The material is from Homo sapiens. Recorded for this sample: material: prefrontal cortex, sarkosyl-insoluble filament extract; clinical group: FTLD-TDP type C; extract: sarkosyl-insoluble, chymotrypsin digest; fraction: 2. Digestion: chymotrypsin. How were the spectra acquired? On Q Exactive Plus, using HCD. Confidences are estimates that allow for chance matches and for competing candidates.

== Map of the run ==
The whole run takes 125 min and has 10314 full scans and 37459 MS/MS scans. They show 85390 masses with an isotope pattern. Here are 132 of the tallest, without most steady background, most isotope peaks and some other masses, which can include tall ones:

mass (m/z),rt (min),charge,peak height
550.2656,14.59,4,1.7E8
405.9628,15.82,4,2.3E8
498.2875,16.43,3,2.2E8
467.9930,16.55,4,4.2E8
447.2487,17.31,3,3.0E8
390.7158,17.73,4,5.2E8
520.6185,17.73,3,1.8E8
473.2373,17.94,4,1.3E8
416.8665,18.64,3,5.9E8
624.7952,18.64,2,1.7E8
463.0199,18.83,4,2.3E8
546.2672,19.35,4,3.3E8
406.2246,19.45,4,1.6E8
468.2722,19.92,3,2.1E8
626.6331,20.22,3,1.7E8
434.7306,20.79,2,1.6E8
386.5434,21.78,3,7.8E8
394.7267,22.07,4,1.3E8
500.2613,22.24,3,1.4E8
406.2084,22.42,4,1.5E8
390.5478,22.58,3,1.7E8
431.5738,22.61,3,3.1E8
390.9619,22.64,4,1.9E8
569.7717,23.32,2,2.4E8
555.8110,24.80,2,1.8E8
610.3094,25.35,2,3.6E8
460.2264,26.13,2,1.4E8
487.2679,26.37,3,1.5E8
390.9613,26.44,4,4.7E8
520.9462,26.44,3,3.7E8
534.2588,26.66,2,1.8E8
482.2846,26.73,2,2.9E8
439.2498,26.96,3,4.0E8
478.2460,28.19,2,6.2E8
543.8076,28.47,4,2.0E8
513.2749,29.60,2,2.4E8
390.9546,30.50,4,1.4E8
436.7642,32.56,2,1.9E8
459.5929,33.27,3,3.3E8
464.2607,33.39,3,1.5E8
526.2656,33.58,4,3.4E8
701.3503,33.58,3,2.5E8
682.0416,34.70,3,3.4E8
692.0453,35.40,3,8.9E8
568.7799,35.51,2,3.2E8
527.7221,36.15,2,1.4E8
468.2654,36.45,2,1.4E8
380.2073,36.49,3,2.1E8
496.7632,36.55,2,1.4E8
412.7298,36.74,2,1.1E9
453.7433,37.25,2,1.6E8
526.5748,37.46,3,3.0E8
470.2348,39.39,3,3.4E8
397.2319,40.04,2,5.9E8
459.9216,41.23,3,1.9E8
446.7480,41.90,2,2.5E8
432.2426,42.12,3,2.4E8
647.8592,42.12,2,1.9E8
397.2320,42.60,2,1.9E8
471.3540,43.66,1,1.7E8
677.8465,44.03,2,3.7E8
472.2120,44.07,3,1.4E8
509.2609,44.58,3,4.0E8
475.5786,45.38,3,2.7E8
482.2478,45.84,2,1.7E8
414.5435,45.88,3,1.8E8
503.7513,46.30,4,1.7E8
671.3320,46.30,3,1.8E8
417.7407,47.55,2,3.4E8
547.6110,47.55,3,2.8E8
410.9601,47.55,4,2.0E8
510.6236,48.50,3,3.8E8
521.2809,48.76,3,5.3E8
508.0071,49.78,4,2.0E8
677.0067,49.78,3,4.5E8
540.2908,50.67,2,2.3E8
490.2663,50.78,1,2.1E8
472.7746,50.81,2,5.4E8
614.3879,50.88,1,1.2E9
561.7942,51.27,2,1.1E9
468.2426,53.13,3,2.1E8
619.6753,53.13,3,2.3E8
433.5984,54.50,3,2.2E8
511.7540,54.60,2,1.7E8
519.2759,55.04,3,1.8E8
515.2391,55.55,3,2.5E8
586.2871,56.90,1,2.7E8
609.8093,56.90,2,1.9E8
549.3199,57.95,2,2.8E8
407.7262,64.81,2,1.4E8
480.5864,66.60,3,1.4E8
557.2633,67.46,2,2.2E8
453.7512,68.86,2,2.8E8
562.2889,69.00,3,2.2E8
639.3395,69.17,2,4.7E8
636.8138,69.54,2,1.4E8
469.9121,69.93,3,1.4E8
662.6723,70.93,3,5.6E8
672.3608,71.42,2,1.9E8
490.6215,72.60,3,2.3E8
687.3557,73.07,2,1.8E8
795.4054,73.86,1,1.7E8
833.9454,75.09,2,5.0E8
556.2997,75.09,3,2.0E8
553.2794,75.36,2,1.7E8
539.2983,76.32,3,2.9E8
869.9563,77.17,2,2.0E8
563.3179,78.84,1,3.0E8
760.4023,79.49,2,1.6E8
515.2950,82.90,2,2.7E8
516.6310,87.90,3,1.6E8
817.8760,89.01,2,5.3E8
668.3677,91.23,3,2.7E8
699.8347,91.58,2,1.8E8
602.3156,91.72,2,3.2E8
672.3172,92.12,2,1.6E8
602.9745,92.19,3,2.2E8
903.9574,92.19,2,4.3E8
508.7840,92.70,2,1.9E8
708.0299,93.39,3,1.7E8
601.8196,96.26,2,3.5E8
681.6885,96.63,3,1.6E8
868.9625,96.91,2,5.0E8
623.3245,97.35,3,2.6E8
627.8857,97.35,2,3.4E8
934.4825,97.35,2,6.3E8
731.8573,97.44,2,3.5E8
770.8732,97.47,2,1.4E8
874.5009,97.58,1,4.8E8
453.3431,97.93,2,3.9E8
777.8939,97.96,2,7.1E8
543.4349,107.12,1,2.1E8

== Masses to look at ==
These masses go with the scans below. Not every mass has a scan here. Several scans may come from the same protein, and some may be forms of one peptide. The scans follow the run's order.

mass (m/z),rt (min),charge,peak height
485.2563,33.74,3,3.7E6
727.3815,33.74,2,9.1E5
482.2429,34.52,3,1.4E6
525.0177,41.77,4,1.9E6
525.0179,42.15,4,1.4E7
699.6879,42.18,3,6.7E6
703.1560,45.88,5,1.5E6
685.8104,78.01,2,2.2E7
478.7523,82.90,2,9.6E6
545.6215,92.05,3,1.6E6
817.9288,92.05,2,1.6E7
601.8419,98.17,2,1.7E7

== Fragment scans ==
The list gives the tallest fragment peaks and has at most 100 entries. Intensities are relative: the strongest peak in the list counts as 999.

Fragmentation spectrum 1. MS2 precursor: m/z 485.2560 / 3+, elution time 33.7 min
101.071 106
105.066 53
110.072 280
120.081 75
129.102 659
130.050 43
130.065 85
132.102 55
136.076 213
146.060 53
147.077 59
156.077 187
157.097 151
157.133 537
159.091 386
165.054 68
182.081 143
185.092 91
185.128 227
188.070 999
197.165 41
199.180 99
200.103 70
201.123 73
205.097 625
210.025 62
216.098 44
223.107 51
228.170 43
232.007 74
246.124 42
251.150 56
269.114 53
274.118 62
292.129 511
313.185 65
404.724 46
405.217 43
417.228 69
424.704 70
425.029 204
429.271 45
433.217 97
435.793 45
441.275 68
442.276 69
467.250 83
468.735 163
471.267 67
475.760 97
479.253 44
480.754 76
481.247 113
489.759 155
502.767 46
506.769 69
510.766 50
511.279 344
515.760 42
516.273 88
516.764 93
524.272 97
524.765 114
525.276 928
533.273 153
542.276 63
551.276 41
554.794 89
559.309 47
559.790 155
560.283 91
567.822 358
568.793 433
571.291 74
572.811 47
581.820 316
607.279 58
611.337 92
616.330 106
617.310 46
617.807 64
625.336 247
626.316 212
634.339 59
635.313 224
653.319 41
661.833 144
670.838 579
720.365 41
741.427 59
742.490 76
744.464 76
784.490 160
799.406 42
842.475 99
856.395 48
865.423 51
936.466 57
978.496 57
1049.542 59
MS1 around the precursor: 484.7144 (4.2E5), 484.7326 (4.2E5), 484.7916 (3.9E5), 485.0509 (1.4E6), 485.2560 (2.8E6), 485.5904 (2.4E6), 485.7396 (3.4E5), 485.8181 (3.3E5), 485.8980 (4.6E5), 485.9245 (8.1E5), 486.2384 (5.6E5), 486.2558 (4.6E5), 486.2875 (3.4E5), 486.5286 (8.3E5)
Assigned peaks:
205.097	y1 +W
292.129	y2 +S
405.217	y3 +L
542.276	y4 +H
506.769	y8^2
571.291	y9^2 +E
635.313	y10^2 +Q
670.838	y11^2 +A
185.128	b2 +LA
313.185	b3 +Q
1049.542	b9
525.276	b9^2
581.820	b10^2 +L
625.336	b11^2 +S
274.118	y2-H2O
626.316	y10-H2O^2
661.833	y11-H2O^2
516.273	b9-H2O^2
516.764	b9-NH3^2
572.811	b10-H2O^2
616.330	b11-H2O^2
157.133	a2
479.253	precursor-H2O^3
200.103	int(AQ)
201.123	int(LS)
251.150	int(HL)
471.267	int(EKRG)
101.071	immonium Q
110.072	immonium H
159.091	immonium W
Ranking:
- LAQEKRGEHLSW	near certain, 99%

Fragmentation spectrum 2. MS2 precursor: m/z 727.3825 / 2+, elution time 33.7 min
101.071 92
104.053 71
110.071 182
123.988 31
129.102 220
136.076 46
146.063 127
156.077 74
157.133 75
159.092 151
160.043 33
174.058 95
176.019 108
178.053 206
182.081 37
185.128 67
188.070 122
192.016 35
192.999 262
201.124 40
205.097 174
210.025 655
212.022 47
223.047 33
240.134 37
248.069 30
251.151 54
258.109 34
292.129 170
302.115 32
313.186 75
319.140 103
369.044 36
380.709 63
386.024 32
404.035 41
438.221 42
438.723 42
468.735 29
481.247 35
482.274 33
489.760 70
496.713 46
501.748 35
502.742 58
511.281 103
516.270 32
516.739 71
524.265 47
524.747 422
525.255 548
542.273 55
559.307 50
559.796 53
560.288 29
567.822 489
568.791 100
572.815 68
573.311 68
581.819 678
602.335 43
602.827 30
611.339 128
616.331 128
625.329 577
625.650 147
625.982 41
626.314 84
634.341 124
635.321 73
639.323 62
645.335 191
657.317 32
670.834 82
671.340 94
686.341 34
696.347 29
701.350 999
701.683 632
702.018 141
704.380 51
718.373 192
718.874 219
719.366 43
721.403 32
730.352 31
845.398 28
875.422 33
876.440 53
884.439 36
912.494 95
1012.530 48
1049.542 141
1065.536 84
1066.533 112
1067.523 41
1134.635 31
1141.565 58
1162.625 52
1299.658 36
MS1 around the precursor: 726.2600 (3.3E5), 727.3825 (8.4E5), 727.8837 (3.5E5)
The same neutral mass as scan 1, in a different charge state and at about the same time. The peaks in common include that scan's b9, b10^2, b11^2, y1, y2, y4, y10^2 and y11^2.
Assigned peaks:
205.097	y1 +W
292.129	y2 +S
542.273	y4 +HL
884.439	y7 +RGE
1012.530	y8 +K
1141.565	y9 +E
635.321	y10^2 +Q
670.834	y11^2 +A
185.128	b2 +LA
313.186	b3 +Q
912.494	b8
1049.542	b9 +H
1162.625	b10 +L
581.819	b10^2
625.329	b11^2 +S
524.265	y4-H2O
626.314	y10-H2O^2
516.270	b9-H2O^2
572.815	b10-H2O^2
573.311	b10-NH3^2
616.331	b11-H2O^2
157.133	a2
1134.635	a10
718.373	precursor-H2O^2
718.874	precursor-NH3^2
101.071	immonium Q
110.071	immonium H
159.092	immonium W
671.340	y11^2 M+1
Ranking:
- LAQEKRGEHLSW	near certain, 99%

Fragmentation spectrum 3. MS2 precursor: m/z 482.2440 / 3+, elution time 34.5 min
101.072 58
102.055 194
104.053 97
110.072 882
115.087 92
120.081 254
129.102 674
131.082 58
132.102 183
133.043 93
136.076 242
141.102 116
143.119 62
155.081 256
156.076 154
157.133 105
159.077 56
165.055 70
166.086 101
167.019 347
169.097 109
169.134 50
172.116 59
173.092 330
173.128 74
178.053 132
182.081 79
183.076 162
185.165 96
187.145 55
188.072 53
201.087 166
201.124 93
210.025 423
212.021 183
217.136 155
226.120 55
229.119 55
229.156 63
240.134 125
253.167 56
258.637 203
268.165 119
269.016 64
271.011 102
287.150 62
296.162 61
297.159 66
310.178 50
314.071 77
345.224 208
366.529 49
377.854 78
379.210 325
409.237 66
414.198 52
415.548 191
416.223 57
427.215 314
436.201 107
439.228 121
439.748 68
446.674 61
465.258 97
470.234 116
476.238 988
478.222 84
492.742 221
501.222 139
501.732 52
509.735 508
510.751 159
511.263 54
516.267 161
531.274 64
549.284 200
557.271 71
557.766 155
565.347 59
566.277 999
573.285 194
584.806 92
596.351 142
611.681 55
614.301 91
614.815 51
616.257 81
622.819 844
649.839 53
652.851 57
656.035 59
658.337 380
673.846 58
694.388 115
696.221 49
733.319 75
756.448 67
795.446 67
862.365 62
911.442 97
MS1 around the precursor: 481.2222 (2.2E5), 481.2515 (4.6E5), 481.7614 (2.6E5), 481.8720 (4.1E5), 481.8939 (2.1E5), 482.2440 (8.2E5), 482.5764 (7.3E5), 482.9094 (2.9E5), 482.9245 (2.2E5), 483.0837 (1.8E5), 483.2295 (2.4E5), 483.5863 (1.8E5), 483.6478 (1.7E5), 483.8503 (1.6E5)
Assigned peaks:
166.086	y1 +F
379.210	y3 +GR
516.267	y4 +H
258.637	y4^2
573.285	y5 +G
287.150	y5^2
733.319	y6 +C[+57.0215]
862.365	y7 +E
509.735	y8^2 +R
566.277	y9^2 +L
377.854	y9^3
622.819	y10^2 +I
415.548	y10^3
658.337	y11^2 +A
439.228	y11^3
201.087	b2 +EA
501.222	y8-NH3^2
557.271	y9-H2O^2
557.766	y9-NH3^2
614.301	y10-NH3^2
183.076	b2-H2O
296.162	b3-H2O
565.347	b5-H2O
694.388	b6-H2O
911.442	b8-H2O
102.055	a1
173.092	a2
476.238	precursor-H2O^3
110.072	immonium H
120.081	immonium F
133.043	immonium C(cam)
Ranking:
- EAILREC[+57.0215]GHGRF	very likely, 90%

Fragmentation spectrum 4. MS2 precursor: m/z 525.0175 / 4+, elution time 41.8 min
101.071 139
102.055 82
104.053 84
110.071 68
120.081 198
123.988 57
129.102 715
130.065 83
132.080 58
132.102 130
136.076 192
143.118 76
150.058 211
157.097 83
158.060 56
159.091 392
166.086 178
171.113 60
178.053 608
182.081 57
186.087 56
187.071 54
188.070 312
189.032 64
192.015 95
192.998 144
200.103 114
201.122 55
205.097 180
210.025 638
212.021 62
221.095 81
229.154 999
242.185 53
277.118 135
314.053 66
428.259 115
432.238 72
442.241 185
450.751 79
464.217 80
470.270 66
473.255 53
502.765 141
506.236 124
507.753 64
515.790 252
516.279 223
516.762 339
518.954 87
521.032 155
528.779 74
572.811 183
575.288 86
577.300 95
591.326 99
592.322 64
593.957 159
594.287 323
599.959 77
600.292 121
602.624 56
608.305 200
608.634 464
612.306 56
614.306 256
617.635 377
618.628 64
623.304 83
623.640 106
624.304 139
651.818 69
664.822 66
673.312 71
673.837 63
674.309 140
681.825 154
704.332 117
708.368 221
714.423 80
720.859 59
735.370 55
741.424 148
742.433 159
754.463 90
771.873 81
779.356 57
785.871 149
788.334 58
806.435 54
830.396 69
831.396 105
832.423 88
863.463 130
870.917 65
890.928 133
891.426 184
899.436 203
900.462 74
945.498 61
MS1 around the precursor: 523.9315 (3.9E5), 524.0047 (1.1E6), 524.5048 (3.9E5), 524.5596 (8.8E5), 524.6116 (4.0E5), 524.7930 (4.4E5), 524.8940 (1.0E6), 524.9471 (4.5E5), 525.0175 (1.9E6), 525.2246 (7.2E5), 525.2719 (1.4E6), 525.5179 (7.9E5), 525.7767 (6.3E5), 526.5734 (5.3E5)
Assigned peaks:
132.102	y1 +L
229.154	y2 +P
674.309	y7
600.292	y18^3
186.087	b2 +QG
870.917	b17^2
899.436	b18^2 +G
599.959	b18^3
623.640	b19^3 +A
664.822	y14-NH3^2
891.426	y18-NH3^2
735.370	b7-NH3
890.928	b18-NH3^2
101.071	a1
102.055	immonium E
104.053	immonium M
Ranking:
- QGIPRAESGGKGERMADGAPL	very likely, 90%

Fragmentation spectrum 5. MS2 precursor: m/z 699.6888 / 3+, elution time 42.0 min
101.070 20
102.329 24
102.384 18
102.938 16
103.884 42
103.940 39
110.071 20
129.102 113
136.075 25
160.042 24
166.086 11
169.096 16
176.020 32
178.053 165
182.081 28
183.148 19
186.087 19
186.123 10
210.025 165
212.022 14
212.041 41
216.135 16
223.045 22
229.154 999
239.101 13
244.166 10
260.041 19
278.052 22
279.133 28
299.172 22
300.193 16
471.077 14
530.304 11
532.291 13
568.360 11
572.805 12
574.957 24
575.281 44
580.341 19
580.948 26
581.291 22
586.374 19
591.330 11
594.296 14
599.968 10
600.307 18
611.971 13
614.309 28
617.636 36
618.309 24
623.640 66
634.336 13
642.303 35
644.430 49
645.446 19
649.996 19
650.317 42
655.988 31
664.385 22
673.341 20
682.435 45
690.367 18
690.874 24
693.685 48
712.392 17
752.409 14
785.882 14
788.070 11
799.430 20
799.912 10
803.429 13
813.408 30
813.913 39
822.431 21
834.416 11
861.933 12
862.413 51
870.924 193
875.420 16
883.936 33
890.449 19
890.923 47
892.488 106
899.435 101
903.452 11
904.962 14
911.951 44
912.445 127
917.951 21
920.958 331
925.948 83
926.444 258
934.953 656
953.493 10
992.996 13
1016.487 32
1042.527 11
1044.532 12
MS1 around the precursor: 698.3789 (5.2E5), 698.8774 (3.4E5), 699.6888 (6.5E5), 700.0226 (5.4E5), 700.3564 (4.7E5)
Same neutral mass as scan 4, at another charge and at about the same time. The peaks in common include scan 4's b2, b17^2, b18^2 and y2.
Assigned peaks:
229.154	y2 +PL
300.193	y3 +A
1016.487	y10
673.341	y14^2
186.087	b2 +QG
299.172	b3 +I
752.409	b7
953.493	b10 +SGG
813.408	b16^2
870.924	b17^2 +D
899.435	b18^2 +G
934.953	b19^2 +A
532.291	b11-H2O^2
861.933	b17-H2O^2
862.413	b17-NH3^2
890.449	b18-H2O^2
890.923	b18-NH3^2
925.948	b19-H2O^2
926.444	b19-NH3^2
101.070	a1
693.685	precursor-H2O^3
169.096	int(AP)
186.123	int(GK)
813.913	b16^2 M+1
Ranking:
- QGIPRAESGGKGERMADGAPL	very likely, 90%

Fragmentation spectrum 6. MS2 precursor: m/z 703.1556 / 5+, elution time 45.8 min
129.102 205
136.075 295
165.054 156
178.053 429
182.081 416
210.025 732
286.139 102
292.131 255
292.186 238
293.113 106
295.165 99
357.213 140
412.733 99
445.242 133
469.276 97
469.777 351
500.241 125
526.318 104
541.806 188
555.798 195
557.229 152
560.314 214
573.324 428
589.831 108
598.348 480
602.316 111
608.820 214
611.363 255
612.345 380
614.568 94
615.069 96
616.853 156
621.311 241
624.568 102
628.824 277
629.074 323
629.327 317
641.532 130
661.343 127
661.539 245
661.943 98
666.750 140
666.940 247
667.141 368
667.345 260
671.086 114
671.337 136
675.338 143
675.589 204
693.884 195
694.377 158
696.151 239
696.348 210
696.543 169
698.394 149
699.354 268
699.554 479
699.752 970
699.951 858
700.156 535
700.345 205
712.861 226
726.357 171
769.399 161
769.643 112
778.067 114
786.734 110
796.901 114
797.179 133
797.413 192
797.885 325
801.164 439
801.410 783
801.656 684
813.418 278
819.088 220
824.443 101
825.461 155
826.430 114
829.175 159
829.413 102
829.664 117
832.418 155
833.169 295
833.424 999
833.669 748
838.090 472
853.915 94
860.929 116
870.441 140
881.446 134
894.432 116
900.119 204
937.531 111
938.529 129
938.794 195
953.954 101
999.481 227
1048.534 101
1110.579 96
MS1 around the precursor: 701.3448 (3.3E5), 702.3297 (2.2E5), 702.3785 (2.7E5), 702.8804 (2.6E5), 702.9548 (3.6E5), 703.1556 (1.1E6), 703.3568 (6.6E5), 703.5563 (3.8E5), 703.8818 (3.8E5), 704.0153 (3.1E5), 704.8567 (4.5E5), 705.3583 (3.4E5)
Assigned peaks:
182.081	y1 +Y
602.316	y14^3
786.734	y20^3
819.088	y21^3 +P
838.090	y22^3 +G
900.119	y24^3 +GE
611.363	b7
698.394	b8 +S
813.418	b9 +D
870.441	b10 +G
999.481	b11 +E
500.241	b11^2
853.915	b19^2
1110.579	b32^3
292.131	y2-H2O
293.113	y2-NH3
699.354	precursor-H2O^5
699.554	precursor-NH3^5
136.075	immonium Y
699.752	precursor-NH3^5 M+1
699.951	precursor-NH3^5 M+2
700.156	precursor-NH3^5 M+3
Ranking:
- AGVRGGLSDGEGPPGGRGEAQRRKEREELAQQY picked at isotope +1	likely, 80%

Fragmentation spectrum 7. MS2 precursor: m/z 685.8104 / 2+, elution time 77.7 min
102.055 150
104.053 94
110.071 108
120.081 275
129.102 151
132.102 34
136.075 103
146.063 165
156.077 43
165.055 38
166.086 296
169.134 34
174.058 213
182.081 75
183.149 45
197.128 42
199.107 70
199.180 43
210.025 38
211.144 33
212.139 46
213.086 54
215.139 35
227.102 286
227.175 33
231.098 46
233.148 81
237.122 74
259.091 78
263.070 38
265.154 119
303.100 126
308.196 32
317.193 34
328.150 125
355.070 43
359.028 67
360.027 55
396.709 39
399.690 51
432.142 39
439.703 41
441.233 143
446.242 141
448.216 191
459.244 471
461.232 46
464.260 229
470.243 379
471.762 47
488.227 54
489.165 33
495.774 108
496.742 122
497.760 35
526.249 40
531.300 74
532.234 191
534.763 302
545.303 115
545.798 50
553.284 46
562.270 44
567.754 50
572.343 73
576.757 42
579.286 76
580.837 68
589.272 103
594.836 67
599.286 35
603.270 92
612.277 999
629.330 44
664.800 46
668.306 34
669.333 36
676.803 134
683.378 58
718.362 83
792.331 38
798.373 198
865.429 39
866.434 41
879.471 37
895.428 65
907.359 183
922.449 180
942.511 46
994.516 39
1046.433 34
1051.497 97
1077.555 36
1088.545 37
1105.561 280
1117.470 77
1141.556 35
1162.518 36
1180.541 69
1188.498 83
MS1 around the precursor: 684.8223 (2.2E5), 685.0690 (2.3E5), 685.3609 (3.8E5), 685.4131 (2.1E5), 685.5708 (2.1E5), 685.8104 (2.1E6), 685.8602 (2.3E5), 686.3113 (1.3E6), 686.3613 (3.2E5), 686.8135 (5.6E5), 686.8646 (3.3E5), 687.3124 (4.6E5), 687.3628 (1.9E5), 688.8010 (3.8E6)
Assigned peaks:
166.086	y1 +F
237.122	y2 +A
464.260	y4 +RA
579.286	y5 +D
470.243	y8^2 +GFR
534.763	y9^2 +E
599.286	y10^2 +E
174.058	b1 +[+42.0106]-M
303.100	b2 +E
432.142	b3 +E
489.165	b4 +G
792.331	b6 +FR
907.359	b7 +D
532.234	b8^2 +R
567.754	b9^2 +A
603.270	b10^2 +A
718.362	y6-NH3
865.429	y7-NH3
922.449	y8-NH3
461.232	y8-H2O^2
1051.497	y9-NH3
526.249	y9-NH3^2
1180.541	y10-NH3
1046.433	b8-NH3
1117.470	b9-NH3
1188.498	b10-NH3
146.063	a1
676.803	precursor-H2O^2
102.055	immonium E
104.053	immonium M
120.081	immonium F
866.434	y7-NH3 M+1
Ranking:
- [+42.0106]-MEEGFRDRAAF	near certain, 99%

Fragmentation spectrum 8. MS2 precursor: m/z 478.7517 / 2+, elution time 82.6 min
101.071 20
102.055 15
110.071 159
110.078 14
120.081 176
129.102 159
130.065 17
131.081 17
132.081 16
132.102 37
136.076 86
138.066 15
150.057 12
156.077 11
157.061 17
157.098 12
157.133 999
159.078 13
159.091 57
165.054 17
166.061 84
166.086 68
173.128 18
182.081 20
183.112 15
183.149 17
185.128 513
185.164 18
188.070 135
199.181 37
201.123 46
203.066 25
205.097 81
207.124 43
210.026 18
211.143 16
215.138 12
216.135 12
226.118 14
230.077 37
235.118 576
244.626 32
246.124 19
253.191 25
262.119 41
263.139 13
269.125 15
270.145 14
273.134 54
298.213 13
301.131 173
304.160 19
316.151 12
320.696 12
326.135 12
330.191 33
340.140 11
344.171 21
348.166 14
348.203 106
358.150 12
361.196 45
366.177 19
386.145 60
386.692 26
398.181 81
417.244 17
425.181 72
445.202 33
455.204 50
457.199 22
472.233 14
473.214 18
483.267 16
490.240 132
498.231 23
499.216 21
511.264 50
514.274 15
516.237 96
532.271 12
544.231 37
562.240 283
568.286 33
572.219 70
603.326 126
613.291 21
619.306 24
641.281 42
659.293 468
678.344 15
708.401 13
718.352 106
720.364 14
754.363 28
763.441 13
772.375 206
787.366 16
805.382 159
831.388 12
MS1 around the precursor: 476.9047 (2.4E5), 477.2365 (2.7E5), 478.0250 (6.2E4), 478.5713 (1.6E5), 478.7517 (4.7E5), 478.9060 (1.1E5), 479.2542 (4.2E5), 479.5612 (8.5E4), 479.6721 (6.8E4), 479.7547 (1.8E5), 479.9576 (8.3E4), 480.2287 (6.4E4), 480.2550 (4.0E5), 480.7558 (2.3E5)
Assigned peaks:
205.097	y1 +W
262.119	y2 +G
425.181	y3 +Y
562.240	y4 +H
659.293	y5 +P
772.375	y6 +I
386.692	y6^2
185.128	b2 +AI
298.213	b3 +I
544.231	y4-H2O
157.133	a2
183.149	int(IP-CO)
207.124	int(PH-CO)
211.143	int(IP)
235.118	int(PH)
273.134	int(HY-CO)
301.131	int(HY)
348.203	int(IPH)
358.150	int(HYG)
398.181	int(PHY)
455.204	int(PHYG)
511.264	int(IPHY)
110.071	immonium H
136.076	immonium Y
159.091	immonium W
Ranking:
- AIIPHYGW	near certain, 99%

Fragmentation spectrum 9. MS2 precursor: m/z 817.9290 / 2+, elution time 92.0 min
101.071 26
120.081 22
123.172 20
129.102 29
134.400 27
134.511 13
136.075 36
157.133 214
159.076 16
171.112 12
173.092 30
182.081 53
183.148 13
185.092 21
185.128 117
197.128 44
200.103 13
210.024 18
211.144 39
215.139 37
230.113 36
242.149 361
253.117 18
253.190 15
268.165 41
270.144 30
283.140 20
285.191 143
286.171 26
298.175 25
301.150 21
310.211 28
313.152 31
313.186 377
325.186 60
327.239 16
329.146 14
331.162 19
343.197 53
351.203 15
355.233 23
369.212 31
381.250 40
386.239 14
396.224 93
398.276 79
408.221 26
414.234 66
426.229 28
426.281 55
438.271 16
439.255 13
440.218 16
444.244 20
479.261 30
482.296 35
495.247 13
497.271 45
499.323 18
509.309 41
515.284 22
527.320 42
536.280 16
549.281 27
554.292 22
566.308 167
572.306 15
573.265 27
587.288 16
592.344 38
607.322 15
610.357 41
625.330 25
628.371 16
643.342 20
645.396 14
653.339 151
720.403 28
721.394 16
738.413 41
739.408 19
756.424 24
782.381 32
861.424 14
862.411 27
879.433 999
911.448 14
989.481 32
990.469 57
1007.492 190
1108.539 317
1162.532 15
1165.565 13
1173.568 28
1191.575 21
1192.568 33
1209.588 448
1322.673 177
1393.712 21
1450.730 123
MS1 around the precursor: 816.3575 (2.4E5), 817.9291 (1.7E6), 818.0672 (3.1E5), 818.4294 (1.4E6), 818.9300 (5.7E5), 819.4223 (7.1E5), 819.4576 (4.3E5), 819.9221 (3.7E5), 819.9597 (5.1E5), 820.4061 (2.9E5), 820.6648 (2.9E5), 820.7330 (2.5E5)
Assigned peaks:
313.152	y2 +FF
566.308	y4 +PR
653.339	y5 +S
782.381	y6 +E
879.433	y7 +P
440.218	y7^2
1007.492	y8 +Q
1108.539	y9 +T
1209.588	y10 +T
1322.673	y11 +L
1393.712	y12 +A
1450.730	y13 +G
185.128	b2 +AI
242.149	b3 +G
313.186	b4 +A
527.320	b6 +LT
628.371	b7 +T
756.424	b8 +Q
549.281	y4-NH3
861.424	y7-H2O
862.411	y7-NH3
989.481	y8-H2O
990.469	y8-NH3
495.247	y8-H2O^2
1191.575	y10-H2O
1192.568	y10-NH3
509.309	b6-H2O
610.357	b7-H2O
738.413	b8-H2O
157.133	a2
285.191	a4
499.323	a6
171.112	int(IG)
185.092	int(SP)
197.128	int(LT-H2O)
215.139	int(LT)
230.113	int(TQ)
331.162	int(TTQ)
343.197	int(GALT)
355.233	int(IGAL)
444.244	int(LTTQ)
101.071	immonium Q
120.081	immonium F
Ranking:
- AIGALTTQPESPRFF	near certain, 99%

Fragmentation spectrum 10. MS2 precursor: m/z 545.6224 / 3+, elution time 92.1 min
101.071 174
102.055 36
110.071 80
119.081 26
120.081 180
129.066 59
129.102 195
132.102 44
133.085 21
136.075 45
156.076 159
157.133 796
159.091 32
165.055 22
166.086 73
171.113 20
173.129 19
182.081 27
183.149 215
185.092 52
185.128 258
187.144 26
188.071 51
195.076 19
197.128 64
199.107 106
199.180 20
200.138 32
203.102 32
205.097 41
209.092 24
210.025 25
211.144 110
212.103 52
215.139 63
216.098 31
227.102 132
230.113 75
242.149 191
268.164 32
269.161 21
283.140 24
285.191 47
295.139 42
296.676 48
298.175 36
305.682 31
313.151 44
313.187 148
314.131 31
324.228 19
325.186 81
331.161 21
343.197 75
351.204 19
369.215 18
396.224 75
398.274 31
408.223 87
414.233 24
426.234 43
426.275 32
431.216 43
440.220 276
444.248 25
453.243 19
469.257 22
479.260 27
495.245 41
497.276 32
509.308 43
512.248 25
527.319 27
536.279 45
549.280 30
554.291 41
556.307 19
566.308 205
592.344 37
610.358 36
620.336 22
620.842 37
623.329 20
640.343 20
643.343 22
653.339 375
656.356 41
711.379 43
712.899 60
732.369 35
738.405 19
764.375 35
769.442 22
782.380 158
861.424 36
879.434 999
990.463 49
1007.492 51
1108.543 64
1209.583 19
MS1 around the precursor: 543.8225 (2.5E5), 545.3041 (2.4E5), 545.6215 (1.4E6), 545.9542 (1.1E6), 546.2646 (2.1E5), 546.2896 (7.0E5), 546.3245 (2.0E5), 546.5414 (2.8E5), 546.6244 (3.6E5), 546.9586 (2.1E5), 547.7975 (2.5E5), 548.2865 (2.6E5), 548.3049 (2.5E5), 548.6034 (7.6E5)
The same neutral mass as scan 9, in a different charge state and at about the same time. The peaks in common include scan 9's y4, y5, y6, y7, y7^2, y8, y9 and y10.
Assigned peaks:
166.086	y1 +F
313.151	y2 +F
469.257	y3 +R
566.308	y4 +P
653.339	y5 +S
782.380	y6 +E
879.434	y7 +P
440.220	y7^2
1007.492	y8 +Q
1108.543	y9 +T
1209.583	y10 +T
185.128	b2 +AI
242.149	b3 +G
313.187	b4 +A
426.275	b5 +L
527.319	b6 +T
549.280	y4-NH3
764.375	y6-H2O
861.424	y7-H2O
431.216	y7-H2O^2
990.463	y8-NH3
495.245	y8-H2O^2
509.308	b6-H2O
610.358	b7-H2O
738.405	b8-H2O
157.133	a2
285.191	a4
398.274	a5
129.066	int(GA)
171.113	int(IG)
185.092	int(SP)
187.144	int(LT-CO)
197.128	int(LT-H2O)
199.107	int(PE-CO)
203.102	int(TT)
209.092	int(PE-H2O)
212.103	int(TQ-H2O)
215.139	int(LT)
227.102	int(PE)
230.113	int(TQ)
314.131	int(PES)
331.161	int(TTQ)
343.197	int(GALT)
444.248	int(LTTQ)
101.071	immonium Q
102.055	immonium E
120.081	immonium F
Ranking:
- AIGALTTQPESPRFF	near certain, 99%

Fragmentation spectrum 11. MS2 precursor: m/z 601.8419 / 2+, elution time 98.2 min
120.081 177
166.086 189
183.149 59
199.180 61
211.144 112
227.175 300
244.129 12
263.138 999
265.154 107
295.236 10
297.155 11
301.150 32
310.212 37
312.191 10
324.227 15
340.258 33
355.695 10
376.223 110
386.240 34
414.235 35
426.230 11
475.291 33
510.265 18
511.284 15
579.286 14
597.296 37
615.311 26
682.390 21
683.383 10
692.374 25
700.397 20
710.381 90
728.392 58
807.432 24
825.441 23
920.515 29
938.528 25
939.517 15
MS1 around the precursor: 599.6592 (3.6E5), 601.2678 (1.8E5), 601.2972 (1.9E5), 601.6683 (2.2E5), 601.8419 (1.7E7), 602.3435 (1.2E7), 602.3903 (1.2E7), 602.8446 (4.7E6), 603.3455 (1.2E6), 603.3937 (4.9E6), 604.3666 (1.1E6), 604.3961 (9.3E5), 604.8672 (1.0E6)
Assigned peaks:
166.086	y1 +F
265.154	y2 +V
475.291	y4 +PI
244.129	b3 +SGV
301.150	b4 +G
414.235	b5 +I
615.311	b8 +GGS
728.392	b9 +I
825.441	b10 +P
938.528	b11 +I
510.265	b7-H2O
597.296	b8-H2O
710.381	b9-H2O
807.432	b10-H2O
920.515	b11-H2O
386.240	a5
700.397	a9
310.212	int(PIV)
324.227	int(IPI)
120.081	immonium F
Ranking:
- SGVGIGGSIPIVF	near certain, 99%

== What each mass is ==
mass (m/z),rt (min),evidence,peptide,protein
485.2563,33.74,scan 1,LAQEKRGEHLSW,SV2A
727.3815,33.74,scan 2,LAQEKRGEHLSW,SV2A
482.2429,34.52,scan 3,EAILREC[+57.0215]GHGRF,SV2A
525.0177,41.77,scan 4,QGIPRAESGGKGERMADGAPL,SV2A
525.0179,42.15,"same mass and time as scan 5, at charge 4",QGIPRAESGGKGERMADGAPL,SV2A
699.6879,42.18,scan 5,QGIPRAESGGKGERMADGAPL,SV2A
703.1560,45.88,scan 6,AGVRGGLSDGEGPPGGRGEAQRRKEREELAQQY picked at isotope +1 (uncertain),"SV2A, if the peptide is right"
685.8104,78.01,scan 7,[+42.0106]-MEEGFRDRAAF,SV2A
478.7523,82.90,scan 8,AIIPHYGW,SV2A (or a close relative)
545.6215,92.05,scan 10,AIGALTTQPESPRFF,SV2A
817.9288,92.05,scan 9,AIGALTTQPESPRFF,SV2A
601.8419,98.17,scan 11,SGVGIGGSIPIVF,SV2A

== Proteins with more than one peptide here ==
- Scans 1, 2, 3, 4, 5, 7, 8, 9, 10 and 11: 7 peptides of Synaptic vesicle glycoprotein 2A (SV2A, Q7L0J3). These scans cover residues 1-11, 99-119, 153-164, 265-277, 284-295, 313-320 and 347-361 of its 742 residues. 1 of the peptides could also come from a close relative. Scan 6 may belong here too.